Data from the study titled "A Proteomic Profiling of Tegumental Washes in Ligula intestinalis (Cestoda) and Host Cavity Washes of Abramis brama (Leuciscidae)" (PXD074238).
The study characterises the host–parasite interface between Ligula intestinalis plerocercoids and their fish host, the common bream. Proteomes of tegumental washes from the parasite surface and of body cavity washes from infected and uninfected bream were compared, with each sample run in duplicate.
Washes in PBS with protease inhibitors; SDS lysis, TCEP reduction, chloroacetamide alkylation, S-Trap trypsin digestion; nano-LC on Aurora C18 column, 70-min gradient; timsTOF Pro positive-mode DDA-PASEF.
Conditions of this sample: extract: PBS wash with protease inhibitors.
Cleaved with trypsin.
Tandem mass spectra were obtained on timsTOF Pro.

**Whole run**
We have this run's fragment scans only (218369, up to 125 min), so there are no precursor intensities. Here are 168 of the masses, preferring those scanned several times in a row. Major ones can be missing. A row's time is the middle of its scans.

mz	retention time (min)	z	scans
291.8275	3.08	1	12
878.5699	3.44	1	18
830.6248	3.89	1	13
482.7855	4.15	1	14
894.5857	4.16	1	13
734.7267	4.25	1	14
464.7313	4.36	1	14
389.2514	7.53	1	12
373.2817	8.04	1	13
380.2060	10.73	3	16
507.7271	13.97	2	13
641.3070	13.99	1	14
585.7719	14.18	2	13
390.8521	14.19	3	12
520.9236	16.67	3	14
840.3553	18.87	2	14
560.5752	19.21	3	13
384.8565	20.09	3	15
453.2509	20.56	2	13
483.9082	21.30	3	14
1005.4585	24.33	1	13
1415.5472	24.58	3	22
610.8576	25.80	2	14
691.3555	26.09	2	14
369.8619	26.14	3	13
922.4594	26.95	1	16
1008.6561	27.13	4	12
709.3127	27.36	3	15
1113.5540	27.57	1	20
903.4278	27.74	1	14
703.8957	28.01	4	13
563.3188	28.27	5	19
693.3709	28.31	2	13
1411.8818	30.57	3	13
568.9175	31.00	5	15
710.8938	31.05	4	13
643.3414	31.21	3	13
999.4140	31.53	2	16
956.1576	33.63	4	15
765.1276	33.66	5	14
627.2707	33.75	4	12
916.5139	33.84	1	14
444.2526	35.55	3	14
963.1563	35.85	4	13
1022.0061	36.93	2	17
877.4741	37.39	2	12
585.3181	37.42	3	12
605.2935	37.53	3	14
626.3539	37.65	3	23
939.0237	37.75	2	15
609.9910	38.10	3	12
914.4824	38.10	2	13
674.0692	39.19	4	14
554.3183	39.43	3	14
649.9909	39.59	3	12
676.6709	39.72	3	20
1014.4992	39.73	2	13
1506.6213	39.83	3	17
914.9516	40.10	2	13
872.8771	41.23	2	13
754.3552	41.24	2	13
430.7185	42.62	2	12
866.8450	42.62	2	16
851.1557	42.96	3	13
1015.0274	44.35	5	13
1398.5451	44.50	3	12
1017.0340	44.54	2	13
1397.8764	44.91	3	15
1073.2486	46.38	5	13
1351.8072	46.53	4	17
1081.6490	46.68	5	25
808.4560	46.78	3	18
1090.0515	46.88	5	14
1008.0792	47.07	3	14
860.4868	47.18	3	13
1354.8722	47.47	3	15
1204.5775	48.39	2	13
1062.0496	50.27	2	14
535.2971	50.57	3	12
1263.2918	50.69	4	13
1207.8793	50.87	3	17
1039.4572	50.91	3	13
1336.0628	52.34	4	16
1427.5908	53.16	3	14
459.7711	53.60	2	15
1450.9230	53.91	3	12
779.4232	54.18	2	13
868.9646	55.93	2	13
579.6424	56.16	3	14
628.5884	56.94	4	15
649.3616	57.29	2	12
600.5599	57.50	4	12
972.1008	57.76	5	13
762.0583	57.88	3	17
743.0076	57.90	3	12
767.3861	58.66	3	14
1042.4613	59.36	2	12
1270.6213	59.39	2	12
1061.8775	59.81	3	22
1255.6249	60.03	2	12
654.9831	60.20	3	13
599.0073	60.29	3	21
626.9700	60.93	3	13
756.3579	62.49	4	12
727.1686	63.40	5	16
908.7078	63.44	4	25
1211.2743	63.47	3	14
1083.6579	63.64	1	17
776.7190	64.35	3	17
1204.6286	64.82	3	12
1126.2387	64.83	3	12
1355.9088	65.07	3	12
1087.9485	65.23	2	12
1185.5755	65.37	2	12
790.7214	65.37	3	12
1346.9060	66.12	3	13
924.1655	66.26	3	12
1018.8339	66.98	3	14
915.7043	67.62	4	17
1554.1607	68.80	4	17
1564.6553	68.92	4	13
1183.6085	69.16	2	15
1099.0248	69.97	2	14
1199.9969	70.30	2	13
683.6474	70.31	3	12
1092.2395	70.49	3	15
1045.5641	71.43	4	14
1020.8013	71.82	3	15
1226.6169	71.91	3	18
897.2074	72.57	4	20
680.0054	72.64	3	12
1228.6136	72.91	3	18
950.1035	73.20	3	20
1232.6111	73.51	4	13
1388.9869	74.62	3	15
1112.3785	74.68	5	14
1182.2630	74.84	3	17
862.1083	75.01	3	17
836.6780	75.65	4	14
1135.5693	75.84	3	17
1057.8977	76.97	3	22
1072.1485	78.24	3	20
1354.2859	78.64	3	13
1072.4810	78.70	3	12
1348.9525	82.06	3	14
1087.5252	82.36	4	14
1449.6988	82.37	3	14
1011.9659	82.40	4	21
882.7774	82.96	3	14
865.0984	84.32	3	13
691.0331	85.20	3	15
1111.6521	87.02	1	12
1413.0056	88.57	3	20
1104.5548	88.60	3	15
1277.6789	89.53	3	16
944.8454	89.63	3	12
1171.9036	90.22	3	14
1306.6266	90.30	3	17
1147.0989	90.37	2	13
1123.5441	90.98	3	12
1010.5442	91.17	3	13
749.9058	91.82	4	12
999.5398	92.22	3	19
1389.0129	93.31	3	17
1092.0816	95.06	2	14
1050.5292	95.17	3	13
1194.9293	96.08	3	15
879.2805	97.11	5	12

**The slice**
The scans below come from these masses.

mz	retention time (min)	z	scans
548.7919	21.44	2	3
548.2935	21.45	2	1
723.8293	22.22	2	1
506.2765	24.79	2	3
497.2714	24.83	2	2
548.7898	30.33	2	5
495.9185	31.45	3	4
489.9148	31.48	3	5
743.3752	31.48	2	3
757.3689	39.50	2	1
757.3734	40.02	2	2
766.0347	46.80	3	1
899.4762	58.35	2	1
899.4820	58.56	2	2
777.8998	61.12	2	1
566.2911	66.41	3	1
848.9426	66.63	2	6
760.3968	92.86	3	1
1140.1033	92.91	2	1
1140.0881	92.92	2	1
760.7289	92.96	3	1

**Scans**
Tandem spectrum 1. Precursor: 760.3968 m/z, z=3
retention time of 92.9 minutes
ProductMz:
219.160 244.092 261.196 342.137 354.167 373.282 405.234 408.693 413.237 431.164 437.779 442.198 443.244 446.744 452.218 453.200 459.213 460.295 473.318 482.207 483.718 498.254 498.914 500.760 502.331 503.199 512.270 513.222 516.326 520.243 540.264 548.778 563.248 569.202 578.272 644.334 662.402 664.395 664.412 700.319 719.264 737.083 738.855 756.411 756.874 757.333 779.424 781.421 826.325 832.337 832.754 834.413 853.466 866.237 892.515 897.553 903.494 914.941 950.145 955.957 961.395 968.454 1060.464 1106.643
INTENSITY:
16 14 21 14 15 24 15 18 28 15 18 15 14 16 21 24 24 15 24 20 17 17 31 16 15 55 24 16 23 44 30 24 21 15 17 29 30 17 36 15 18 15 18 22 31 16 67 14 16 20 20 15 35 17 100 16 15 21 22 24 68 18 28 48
Best hit: ELESVC(cam)QDVLTLLDQYLIK (90%)
Fragment ions: 354.167 (b3-H2O), 373.282 (y3), 459.213 (b4), 520.243 (int(LDQY)), 540.264 (b5-H2O), 664.395 (y5), 779.424 (y6), 892.515 (y7), 961.395 (b8), 1060.464 (b9), 1106.643 (y9)

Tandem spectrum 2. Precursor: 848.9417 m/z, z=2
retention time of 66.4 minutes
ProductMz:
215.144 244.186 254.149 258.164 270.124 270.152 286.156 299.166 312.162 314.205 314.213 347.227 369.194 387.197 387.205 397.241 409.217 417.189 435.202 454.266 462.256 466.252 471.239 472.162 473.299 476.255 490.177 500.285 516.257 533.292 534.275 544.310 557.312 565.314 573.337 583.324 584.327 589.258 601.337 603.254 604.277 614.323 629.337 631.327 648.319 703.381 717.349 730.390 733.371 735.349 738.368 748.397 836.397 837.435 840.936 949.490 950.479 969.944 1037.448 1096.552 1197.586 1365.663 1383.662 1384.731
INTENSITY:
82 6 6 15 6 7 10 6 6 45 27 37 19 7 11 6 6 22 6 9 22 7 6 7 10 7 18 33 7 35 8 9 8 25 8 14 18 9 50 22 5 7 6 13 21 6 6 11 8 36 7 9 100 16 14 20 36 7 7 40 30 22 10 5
Best hit: TLVWTFVNSDADLSK with an M+1 precursor (95%)
Fragment ions: 314.205 (b3), 347.227 (y3), 417.189 (int(WTF-H2O)), 435.202 (int(WTF)), 462.256 (y4), 500.285 (b4), 533.292 (y5), 573.337 (a5), 583.324 (b5-H2O), 584.327 (b5-H2O isotope), 601.337 (b5), 648.319 (y6), 730.390 (b6-H2O), 735.349 (y7), 748.397 (b6)

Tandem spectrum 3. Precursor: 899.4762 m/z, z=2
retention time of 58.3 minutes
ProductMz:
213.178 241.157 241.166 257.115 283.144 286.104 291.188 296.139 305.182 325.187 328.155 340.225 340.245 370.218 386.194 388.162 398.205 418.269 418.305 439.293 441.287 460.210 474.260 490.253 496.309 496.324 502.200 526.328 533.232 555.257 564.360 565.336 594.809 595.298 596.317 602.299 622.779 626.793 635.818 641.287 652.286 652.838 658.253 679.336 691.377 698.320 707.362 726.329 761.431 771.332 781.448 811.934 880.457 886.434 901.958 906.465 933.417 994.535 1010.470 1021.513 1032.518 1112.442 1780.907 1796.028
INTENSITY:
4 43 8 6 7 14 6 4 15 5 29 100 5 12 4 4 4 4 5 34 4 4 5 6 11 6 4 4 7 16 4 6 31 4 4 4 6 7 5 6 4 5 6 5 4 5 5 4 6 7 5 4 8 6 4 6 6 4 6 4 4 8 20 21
Best hit: (fo)-VLVVGNPANTNC(cam)LIASK (90%)
Fragment ions: 241.157 (b2), 283.144 (int(NPA)), 305.182 (y3), 340.225 (b3), 418.269 (y4), 439.293 (b4), 496.309 (b5), 594.809 (y11++), 691.377 (y6), 761.431 (b8-NH3), 906.465 (y8)

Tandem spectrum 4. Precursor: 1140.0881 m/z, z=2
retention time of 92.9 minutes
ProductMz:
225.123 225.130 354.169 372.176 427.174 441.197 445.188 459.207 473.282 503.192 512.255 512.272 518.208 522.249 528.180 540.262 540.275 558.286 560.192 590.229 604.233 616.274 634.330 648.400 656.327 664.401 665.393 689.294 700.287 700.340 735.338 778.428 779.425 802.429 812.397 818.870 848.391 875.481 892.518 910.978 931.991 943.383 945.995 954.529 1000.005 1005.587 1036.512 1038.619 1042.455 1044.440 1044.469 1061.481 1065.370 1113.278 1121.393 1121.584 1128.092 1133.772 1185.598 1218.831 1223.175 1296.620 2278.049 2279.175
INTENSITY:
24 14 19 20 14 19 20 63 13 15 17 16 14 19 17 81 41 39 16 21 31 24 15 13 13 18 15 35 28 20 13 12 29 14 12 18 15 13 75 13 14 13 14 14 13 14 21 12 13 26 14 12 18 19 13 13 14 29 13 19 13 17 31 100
Same neutral mass as scan 1, at another charge and at about the same time. The peaks in common include scan 1's b4, y5, y6 and y7.
Best hit: ELESVC(cam)QDVLTLLDQYLIK (90%)
Fragment ions: 225.123 (b2-H2O), 354.169 (b3-H2O), 372.176 (b3), 441.197 (b4-H2O), 459.207 (b4), 503.192 (int(VC(cam)QD)), 540.262 (b5-H2O), 558.286 (b5), 664.401 (y5), 700.287 (b6-H2O), 779.425 (y6), 875.481 (y7-NH3), 892.518 (y7), 910.978 (y15++), 943.383 (b8-H2O), 945.995 (y16-NH3++), 954.529 (y16++), 1005.587 (y8), 1042.455 (b9-H2O), 2279.175 (p)

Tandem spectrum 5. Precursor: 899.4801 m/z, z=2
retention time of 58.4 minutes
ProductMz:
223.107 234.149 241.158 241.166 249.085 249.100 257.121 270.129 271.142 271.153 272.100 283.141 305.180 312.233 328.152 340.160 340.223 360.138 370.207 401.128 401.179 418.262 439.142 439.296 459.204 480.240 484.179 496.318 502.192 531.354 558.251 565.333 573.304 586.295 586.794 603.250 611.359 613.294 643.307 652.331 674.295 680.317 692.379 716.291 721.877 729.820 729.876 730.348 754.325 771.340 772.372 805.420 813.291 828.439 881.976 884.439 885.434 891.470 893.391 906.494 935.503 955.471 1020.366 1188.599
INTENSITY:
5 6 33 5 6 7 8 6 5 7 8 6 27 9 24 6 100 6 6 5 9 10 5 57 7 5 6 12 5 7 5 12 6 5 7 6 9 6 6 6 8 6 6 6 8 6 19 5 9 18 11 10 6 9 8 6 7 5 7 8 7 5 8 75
Same precursor as scan 3 and at about the same time. Shared peaks include scan 3's b2, b3, b4, b5, y3 and y4.
Best hit: (fo)-VLVVGNPANTNC(cam)LIASK (90%)
Fragment ions: 234.149 (y2), 241.158 (b2), 271.142 (int(VGN)), 283.141 (int(NPA)), 305.180 (y3), 312.233 (a3), 340.223 (b3), 401.179 (int(ANTN)), 418.262 (y4), 439.296 (b4), 496.318 (b5), 531.354 (y5), 586.295 (y11-NH3++), 586.794 (y11-NH3++ isotope), 643.307 (y12-NH3++), 729.876 (y14++), 805.420 (y7), 906.494 (y8), 1188.599 (y11)

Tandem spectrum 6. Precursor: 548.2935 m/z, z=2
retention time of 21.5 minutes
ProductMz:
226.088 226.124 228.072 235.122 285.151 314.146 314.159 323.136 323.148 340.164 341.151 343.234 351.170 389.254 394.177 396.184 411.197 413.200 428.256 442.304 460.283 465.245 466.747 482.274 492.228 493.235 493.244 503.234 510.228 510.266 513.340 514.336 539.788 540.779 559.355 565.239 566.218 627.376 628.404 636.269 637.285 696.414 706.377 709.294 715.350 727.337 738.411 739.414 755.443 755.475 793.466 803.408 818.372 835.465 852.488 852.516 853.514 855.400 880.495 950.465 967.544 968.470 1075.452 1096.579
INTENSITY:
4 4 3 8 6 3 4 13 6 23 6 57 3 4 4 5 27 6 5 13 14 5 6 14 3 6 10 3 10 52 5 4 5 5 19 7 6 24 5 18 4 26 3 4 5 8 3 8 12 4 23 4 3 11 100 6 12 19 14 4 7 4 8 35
Best hit: ENPQNAVPVK (99%)
Fragment ions: 314.146 (int(QNA)), 323.136 (b3-H2O), 340.164 (int(NPQ)), 341.151 (b3), 343.234 (y3), 411.197 (int(PQNA)), 442.304 (y4), 510.266 (int(PQNAV)), 513.340 (y5), 539.788 (p-NH3++), 565.239 (b5-H2O), 566.218 (b5-NH3), 627.376 (y6), 636.269 (b6-H2O), 738.411 (y7-NH3), 755.443 (y7), 835.465 (y8-NH3), 852.488 (y8)

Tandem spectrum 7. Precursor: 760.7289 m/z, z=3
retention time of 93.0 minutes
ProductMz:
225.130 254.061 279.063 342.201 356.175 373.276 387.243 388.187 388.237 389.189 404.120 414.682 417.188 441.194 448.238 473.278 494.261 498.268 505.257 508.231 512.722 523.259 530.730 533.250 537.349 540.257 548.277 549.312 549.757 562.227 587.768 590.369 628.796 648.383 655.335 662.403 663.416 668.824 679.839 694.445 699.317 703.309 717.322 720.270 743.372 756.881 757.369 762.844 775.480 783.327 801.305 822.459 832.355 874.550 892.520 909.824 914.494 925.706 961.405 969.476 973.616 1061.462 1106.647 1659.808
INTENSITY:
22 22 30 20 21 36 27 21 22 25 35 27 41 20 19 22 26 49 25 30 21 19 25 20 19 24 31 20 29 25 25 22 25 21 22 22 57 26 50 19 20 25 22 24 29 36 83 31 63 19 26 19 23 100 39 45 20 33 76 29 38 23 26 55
Best hit: ELESVC(cam)QDVLTLLDQYLIK with an M+1 precursor (55%)
Fragment ions: 373.276 (y3), 441.194 (b4-H2O), 540.257 (b5-H2O), 892.520 (y7), 961.405 (b8), 1106.647 (y9)

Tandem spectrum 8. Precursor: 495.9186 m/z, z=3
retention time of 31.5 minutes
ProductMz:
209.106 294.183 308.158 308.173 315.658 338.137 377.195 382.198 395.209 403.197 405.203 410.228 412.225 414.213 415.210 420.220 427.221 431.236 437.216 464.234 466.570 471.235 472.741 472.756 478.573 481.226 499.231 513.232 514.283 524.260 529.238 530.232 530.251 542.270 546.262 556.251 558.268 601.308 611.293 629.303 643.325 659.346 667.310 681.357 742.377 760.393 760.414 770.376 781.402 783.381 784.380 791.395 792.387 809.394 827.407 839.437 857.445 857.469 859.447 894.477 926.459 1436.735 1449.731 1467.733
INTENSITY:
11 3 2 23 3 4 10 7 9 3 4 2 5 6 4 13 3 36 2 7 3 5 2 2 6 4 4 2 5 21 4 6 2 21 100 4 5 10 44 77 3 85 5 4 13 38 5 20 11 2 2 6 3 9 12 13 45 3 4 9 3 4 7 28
Best hit: AHVSFSPTLDQQR (99%)
Fragment ions: 209.106 (b2), 308.173 (b3), 377.195 (b4-H2O), 395.209 (b4), 405.203 (b8-H2O++), 414.213 (b8++), 420.220 (y7-H2O++), 427.221 (int(PTLD)), 431.236 (y3), 464.234 (y8-NH3++), 471.235 (int(HVSF)), 472.741 (y8++), 524.260 (b5-H2O), 529.238 (y4-NH3), 542.270 (b5), 546.262 (y4), 601.308 (a6), 611.293 (b6-H2O), 629.303 (b6), 659.346 (y5), 742.377 (y6-H2O), 760.393 (y6), 809.394 (b8-H2O), 827.407 (b8), 839.437 (y7-H2O), 857.445 (y7), 926.459 (y8-H2O)

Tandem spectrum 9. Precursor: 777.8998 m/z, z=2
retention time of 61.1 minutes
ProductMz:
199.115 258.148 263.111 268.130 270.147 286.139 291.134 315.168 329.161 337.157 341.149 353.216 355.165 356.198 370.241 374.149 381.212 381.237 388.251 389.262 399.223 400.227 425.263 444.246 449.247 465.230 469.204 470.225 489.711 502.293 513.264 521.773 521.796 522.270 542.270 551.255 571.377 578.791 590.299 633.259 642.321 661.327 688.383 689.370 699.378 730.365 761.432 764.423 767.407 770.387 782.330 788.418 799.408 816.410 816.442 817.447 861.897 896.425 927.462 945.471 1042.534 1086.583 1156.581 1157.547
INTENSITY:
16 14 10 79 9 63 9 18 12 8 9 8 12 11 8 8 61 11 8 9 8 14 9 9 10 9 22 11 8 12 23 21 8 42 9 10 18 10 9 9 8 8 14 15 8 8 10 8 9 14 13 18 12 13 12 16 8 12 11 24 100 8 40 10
Best hit: (fo)-GISLNPEQWNQLK (90%)
Fragment ions: 258.148 (a3), 268.130 (b3-H2O), 286.139 (b3), 315.168 (int(SLN)), 381.212 (b4-H2O), 388.251 (y3), 399.223 (b4), 469.204 (int(NPEQ)), 502.293 (y4), 513.264 (b5), 521.773 (y8++), 542.270 (int(WNQL)), 578.791 (y9++), 688.383 (y5), 799.408 (y6-NH3), 816.442 (y6), 927.462 (y7-H2O), 945.471 (y7), 1042.534 (y8), 1156.581 (y9)

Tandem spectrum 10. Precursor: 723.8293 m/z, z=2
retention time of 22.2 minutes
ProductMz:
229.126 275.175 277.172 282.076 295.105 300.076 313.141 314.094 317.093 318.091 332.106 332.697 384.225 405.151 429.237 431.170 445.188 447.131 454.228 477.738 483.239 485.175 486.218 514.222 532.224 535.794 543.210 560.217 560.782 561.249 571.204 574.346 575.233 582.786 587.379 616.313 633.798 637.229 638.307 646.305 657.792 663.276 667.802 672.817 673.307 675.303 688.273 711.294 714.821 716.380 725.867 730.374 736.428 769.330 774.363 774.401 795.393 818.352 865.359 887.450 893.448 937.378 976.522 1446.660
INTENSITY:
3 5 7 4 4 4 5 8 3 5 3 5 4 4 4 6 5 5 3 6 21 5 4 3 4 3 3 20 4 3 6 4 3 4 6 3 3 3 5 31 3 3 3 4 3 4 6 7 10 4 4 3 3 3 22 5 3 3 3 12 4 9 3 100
Best hit: LDSDEIQYGGHGR (70%)
Fragment ions: 318.091 (int(DSD)), 332.106 (int(SDE)), 431.170 (b4), 483.239 (y5), 486.218 (int(DEIQ)), 532.224 (a5), 560.217 (b5), 646.305 (y6), 673.307 (b6), 714.821 (p-H2O++), 774.363 (y7), 887.450 (y8), 1446.660 (p)

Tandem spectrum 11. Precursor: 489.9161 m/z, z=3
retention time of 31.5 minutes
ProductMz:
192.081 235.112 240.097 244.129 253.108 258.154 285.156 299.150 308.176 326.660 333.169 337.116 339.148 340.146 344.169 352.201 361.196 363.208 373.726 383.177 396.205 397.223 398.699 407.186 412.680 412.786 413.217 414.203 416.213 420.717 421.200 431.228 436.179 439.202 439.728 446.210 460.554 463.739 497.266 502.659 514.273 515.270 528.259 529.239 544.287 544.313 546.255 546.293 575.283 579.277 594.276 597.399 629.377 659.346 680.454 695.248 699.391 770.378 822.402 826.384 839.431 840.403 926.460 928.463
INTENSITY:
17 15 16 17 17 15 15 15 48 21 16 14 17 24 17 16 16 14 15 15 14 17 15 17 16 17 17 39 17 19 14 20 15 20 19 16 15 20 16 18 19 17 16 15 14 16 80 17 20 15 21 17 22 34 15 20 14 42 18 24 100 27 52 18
Relative to scan 8, this peptide measures about 18.01 Da lighter. The peaks in common include that scan's b3, y3, y4 and y5. Shifted by that mass, divided by the ion's charge: scan 8's y7 to 839.431, y8++ to 463.739.
Best hit: AHVSFSPT(-h2o)LDQQR (80%)
Fragment ions: 308.176 (b3), 414.203 (y3-NH3), 431.228 (y3), 463.739 (y8++), 528.259 (y4-H2O), 529.239 (y4-NH3), 546.255 (y4), 659.346 (y5), 822.402 (y7-NH3), 839.431 (y7), 926.460 (y8)

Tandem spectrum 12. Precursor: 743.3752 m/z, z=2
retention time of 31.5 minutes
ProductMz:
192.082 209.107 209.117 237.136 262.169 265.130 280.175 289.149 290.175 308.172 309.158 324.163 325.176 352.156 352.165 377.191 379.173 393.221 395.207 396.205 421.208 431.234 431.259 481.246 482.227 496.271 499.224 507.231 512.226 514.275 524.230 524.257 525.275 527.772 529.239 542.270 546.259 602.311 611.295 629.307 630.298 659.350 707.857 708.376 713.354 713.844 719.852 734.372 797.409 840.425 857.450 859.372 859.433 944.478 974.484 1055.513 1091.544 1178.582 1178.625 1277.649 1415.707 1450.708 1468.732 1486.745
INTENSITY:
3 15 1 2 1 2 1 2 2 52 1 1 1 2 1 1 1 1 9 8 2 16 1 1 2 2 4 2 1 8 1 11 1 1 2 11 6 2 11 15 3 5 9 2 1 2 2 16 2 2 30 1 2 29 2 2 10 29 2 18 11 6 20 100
Same neutral mass as scan 8, at another charge and at about the same time. The peaks in common include that scan's b3, b4, b5, b6, y3, y4, y5 and y7.
Best hit: AHVSFSPTLDQQR (99%)
Fragment ions: 209.107 (b2), 237.136 (int(HV)), 280.175 (a3), 308.172 (b3), 377.191 (b4-H2O), 395.207 (b4), 421.208 (int(VSFS)), 431.234 (y3), 514.275 (a5), 524.257 (b5-H2O), 529.239 (y4-NH3), 542.270 (b5), 546.259 (y4), 611.295 (b6-H2O), 629.307 (b6), 659.350 (y5), 707.857 (y12++), 734.372 (p-H2O++), 840.425 (y7-NH3), 857.450 (y7), 944.478 (y8), 1055.513 (b10), 1091.544 (y9), 1178.582 (y10), 1277.649 (y11)

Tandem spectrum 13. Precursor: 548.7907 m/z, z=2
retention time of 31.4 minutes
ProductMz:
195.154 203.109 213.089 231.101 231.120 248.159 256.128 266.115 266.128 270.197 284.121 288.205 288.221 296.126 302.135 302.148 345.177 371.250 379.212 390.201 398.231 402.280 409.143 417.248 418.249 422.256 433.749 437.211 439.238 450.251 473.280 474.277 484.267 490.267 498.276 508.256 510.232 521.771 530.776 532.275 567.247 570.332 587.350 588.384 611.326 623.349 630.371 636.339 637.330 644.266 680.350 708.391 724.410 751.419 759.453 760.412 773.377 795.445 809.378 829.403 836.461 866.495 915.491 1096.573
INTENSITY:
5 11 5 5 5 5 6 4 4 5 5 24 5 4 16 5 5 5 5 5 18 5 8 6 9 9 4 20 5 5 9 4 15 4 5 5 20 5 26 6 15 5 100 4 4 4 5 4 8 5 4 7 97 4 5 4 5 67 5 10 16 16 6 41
Best hit: (fo)-TTAAHGLELR (85%)
Fragment ions: 213.089 (b2-H2O), 231.101 (b2), 266.128 (int(AHG)), 284.121 (b3-H2O), 288.205 (y2), 302.135 (b3), 379.212 (int(AHGL)), 398.231 (y7++), 417.248 (y3), 433.749 (y8++), 484.267 (y9++), 510.232 (b5), 567.247 (b6), 570.332 (y5-NH3), 587.350 (y5), 724.410 (y6), 795.445 (y7), 809.378 (b8), 866.495 (y8), 1096.573 (p)

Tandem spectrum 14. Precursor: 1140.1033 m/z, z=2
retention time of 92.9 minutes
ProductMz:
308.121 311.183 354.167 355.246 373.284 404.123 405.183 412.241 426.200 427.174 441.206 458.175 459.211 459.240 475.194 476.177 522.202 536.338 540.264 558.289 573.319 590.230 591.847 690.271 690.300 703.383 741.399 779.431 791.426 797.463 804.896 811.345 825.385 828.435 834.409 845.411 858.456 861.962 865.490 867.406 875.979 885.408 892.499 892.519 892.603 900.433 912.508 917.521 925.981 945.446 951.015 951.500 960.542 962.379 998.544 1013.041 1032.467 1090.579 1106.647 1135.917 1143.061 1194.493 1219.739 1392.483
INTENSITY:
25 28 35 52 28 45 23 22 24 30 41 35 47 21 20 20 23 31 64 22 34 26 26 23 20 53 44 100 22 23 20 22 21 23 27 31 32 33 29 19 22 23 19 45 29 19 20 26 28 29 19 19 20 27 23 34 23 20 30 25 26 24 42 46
Same neutral mass as scan 1, in a different charge state and at about the same time. Recurring here: scan 1's b4, y3, y6, y7 and y9.
Best hit: ELESVC(cam)QDVLTLLDQYLIK (90%)
Fragment ions: 354.167 (b3-H2O), 373.284 (y3), 404.123 (int(C(cam)QD)), 441.206 (b4-H2O), 459.211 (b4), 540.264 (b5-H2O), 558.289 (b5), 779.431 (y6), 892.519 (y7), 1106.647 (y9), 1219.739 (y10)

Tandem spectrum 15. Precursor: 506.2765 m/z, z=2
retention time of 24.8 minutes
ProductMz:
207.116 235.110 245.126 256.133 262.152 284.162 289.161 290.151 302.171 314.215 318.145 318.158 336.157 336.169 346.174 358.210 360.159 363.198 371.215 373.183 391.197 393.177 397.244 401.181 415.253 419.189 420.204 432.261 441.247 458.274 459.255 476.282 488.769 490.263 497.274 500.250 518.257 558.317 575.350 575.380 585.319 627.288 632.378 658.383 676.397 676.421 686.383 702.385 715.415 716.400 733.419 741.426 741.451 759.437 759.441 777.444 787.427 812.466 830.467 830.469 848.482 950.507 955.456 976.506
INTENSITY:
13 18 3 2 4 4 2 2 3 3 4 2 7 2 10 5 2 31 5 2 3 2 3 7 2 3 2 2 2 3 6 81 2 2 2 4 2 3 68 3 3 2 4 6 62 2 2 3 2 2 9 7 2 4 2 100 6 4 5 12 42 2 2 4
Best hit: YATTVITSR (99%)
Fragment ions: 235.110 (b2), 245.126 (y2-NH3), 262.152 (y2), 284.162 (int(TTV-H2O)), 302.171 (int(TTV)), 318.145 (b3-H2O), 336.157 (b3), 346.174 (y3-NH3), 363.198 (y3), 415.253 (int(TTVI)), 419.189 (b4-H2O), 458.274 (y4-H2O), 459.255 (y4-NH3), 476.282 (y4), 497.274 (p-H2O++), 518.257 (b5-H2O), 575.350 (y5), 658.383 (y6-H2O), 676.397 (y6), 759.437 (y7-H2O), 777.444 (y7), 830.469 (y8-H2O), 848.482 (y8)

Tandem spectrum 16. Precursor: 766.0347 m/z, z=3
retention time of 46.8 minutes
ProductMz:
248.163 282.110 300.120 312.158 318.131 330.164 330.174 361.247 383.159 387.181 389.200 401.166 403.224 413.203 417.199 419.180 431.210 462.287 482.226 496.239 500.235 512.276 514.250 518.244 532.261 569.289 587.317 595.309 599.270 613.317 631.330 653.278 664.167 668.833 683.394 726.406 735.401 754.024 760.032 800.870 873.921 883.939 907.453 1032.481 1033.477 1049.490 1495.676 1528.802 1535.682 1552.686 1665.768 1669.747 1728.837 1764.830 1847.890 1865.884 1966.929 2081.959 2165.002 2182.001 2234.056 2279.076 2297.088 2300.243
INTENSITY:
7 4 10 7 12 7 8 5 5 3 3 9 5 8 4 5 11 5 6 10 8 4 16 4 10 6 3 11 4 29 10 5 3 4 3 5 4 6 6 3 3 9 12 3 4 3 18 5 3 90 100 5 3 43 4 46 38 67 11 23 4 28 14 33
Best hit: LTDTTVLGC(cam)SGFHGDC(cam)LTLTK (70%); else LTDTTVIGC(cam)SGFHGDC(cam)LTLTK (30%)
Mass alone cannot separate the I and L versions.
Fragment ions (best match): 248.163 (y2), 300.120 (int(TDT-H2O)), 312.158 (b3-H2O), 318.131 (int(TDT)), 330.164 (b3), 361.247 (y3), 413.203 (b4-H2O), 417.199 (int(DTTV)), 419.180 (int(TDTT)), 431.210 (b4), 462.287 (y4), 514.250 (b5-H2O), 532.261 (b5), 613.317 (b6-H2O), 631.330 (b6), 726.406 (b7-H2O), 735.401 (y6), 760.032 (p-H2O+++), 873.921 (y16-H2O++), 907.453 (y8), 1032.481 (y19-H2O++), 1495.676 (y13), 1535.682 (y14-NH3), 1552.686 (y14), 1665.768 (y15), 1764.830 (y16), 1847.890 (y17-H2O), 1865.884 (y17), 1966.929 (y18), 2081.959 (y19), 2165.002 (y20-H2O)

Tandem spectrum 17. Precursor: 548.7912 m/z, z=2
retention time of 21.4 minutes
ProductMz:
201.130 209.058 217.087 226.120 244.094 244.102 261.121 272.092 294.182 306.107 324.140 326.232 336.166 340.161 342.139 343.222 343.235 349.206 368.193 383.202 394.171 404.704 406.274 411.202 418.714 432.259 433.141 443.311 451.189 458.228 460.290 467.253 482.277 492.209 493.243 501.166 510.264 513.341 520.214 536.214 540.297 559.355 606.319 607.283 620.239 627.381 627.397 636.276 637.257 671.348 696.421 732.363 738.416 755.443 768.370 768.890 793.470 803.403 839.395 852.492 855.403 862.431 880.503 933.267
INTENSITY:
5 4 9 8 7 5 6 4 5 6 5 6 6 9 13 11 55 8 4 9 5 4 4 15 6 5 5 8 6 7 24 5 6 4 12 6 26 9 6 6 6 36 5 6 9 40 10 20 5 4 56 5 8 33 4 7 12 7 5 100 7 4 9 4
Best hit: ENPQNAVPVK with an M+1 precursor (99%)
Fragment ions: 244.094 (b2), 340.161 (int(NPQ)), 343.235 (y3), 411.202 (int(PQNA)), 513.341 (y5), 627.381 (y6), 636.276 (b6-H2O), 637.257 (b6-NH3), 738.416 (y7-NH3), 755.443 (y7), 852.492 (y8)

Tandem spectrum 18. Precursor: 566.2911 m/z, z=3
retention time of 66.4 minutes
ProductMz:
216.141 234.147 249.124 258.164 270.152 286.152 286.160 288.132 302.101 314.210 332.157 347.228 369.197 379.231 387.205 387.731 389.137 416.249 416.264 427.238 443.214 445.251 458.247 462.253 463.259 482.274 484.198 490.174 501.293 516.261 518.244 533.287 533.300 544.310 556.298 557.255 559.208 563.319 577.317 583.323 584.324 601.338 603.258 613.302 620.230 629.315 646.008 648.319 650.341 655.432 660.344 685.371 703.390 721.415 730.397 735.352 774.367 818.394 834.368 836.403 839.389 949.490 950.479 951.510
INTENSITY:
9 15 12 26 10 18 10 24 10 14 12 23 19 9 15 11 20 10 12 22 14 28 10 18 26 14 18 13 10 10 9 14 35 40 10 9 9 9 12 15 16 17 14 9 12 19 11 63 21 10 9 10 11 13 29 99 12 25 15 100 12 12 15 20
Best hit: TLVWTFVNSDADLSK with an M+1 precursor (95%)
Fragment ions: 234.147 (y2), 302.101 (int(DAD)), 314.210 (b3), 347.228 (y3), 387.205 (int(VWT)), 462.253 (y4), 482.274 (b4-H2O), 516.261 (y5-NH3), 533.287 (y5), 583.323 (b5-H2O), 584.324 (b5-H2O isotope), 601.338 (b5), 648.319 (y6), 730.397 (b6-H2O), 735.352 (y7)

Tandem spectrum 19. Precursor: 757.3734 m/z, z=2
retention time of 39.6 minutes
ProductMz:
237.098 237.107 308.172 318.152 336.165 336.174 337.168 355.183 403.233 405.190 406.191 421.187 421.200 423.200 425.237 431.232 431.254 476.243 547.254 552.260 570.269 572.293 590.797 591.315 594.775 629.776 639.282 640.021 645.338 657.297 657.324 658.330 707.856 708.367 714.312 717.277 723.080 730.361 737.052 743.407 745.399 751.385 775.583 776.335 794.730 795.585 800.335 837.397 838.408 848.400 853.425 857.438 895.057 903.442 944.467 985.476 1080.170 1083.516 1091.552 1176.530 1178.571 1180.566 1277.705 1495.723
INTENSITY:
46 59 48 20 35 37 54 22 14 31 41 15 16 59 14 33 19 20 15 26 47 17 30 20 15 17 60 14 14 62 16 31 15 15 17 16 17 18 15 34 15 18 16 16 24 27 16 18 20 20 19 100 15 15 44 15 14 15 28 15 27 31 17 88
Compared with scan 12, the neutral mass is about 28.00 Da heavier. Recurring here: that scan's y3, y7, y8, y9, y10 and y12++. Moved by the same mass: scan 12's b2 to 237.098, b3 to 336.165, b4 to 423.200, b5 to 570.269, b6 to 657.297.
Best hit: (fo)-AHVSFSPTLDQQR (80%)
Fragment ions: 237.098 (b2), 308.172 (a3), 318.152 (b3-H2O), 336.165 (b3), 405.190 (b4-H2O), 423.200 (b4), 431.232 (y3), 552.260 (b5-H2O), 570.269 (b5), 639.282 (b6-H2O), 657.297 (b6), 707.856 (y12++), 837.397 (b8-H2O), 857.438 (y7), 944.467 (y8), 1083.516 (b10), 1091.552 (y9), 1178.571 (y10)

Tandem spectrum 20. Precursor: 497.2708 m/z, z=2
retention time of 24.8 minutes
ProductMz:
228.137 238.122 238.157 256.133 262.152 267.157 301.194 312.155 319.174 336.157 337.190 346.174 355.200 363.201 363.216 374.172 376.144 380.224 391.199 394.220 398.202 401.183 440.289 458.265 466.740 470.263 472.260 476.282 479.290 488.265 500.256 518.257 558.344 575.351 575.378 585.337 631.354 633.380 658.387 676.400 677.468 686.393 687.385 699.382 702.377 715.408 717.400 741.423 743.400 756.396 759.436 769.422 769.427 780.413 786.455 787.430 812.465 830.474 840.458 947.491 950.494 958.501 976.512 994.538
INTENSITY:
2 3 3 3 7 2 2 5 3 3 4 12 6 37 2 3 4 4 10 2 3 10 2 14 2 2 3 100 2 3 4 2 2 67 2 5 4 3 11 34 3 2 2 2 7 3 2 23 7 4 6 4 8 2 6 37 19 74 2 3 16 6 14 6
Against scan 15, this peptide measures about 18.01 Da lighter. The peaks in common include scan 15's y2, y3, y4, y5 and y6. Moved by the same mass: that scan's y7 to 759.436, y8 to 830.474.
Best hit: YAT(-h2o)TVITSR (60%); else YATT(-h2o)VITSR (30%)
Positional isomers that this scan does not fully resolve.
Fragment ions (best match): 262.152 (y2), 346.174 (y3-NH3), 355.200 (int(AT(-h2o)TV)), 363.201 (y3), 380.224 (y7++), 401.183 (b4-H2O), 458.265 (y4-H2O), 476.282 (y4), 488.265 (p-H2O++), 500.256 (b5-H2O), 518.257 (b5), 575.351 (y5), 631.354 (b6), 658.387 (y6-H2O), 676.400 (y6), 741.423 (y7-H2O), 759.436 (y7), 812.465 (y8-H2O), 830.474 (y8)

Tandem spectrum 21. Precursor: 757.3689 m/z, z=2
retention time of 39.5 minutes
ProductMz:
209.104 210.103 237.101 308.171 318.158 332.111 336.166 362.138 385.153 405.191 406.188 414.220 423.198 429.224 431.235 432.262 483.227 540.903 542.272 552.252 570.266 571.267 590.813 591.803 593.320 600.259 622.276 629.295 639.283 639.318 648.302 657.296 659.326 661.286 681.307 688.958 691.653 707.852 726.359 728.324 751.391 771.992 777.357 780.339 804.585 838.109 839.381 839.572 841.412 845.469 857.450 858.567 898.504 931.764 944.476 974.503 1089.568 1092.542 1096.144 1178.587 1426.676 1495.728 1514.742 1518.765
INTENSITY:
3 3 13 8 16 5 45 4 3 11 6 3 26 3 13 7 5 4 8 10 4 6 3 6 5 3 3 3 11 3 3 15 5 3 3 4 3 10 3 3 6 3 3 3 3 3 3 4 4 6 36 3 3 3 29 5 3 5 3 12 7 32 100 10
Relative to scan 12, this peptide measures about 27.99 Da heavier. The peaks in common include scan 12's y3, y7, y8, y10 and y12++. Moved by the same mass: scan 12's b2 to 237.101, b3 to 336.166, b4 to 423.198, b5 to 570.266, b6 to 657.296.
Best hit: (fo)-AHVSFSPTLDQQR (85%)
Fragment ions: 209.104 (a2), 237.101 (b2), 308.171 (a3), 318.158 (b3-H2O), 336.166 (b3), 405.191 (b4-H2O), 423.198 (b4), 429.224 (y7++), 431.235 (y3), 542.272 (a5), 552.252 (b5-H2O), 570.266 (b5), 639.283 (b6-H2O), 639.318 (y11++), 657.296 (b6), 707.852 (y12++), 857.450 (y7), 944.476 (y8), 1178.587 (y10)

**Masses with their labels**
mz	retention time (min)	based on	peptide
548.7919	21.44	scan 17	ENPQNAVPVK with an M+1 precursor
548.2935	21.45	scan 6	ENPQNAVPVK
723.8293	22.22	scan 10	LDSDEIQYGGHGR (uncertain)
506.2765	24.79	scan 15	YATTVITSR
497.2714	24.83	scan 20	YAT(-h2o)TVITSR (site uncertain)
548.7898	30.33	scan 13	(fo)-TTAAHGLELR
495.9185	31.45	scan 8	AHVSFSPTLDQQR
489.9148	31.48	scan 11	AHVSFSPT(-h2o)LDQQR (uncertain)
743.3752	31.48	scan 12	AHVSFSPTLDQQR
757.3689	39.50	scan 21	(fo)-AHVSFSPTLDQQR
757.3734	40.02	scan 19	(fo)-AHVSFSPTLDQQR (uncertain)
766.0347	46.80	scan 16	LTDTTVLGC(cam)SGFHGDC(cam)LTLTK (I or L uncertain)
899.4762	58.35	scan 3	(fo)-VLVVGNPANTNC(cam)LIASK
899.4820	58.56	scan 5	(fo)-VLVVGNPANTNC(cam)LIASK
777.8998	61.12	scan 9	(fo)-GISLNPEQWNQLK
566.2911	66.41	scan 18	TLVWTFVNSDADLSK with an M+1 precursor
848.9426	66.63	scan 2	TLVWTFVNSDADLSK with an M+1 precursor
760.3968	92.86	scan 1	ELESVC(cam)QDVLTLLDQYLIK
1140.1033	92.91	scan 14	ELESVC(cam)QDVLTLLDQYLIK
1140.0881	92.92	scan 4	ELESVC(cam)QDVLTLLDQYLIK
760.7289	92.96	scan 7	ELESVC(cam)QDVLTLLDQYLIK with an M+1 precursor (uncertain)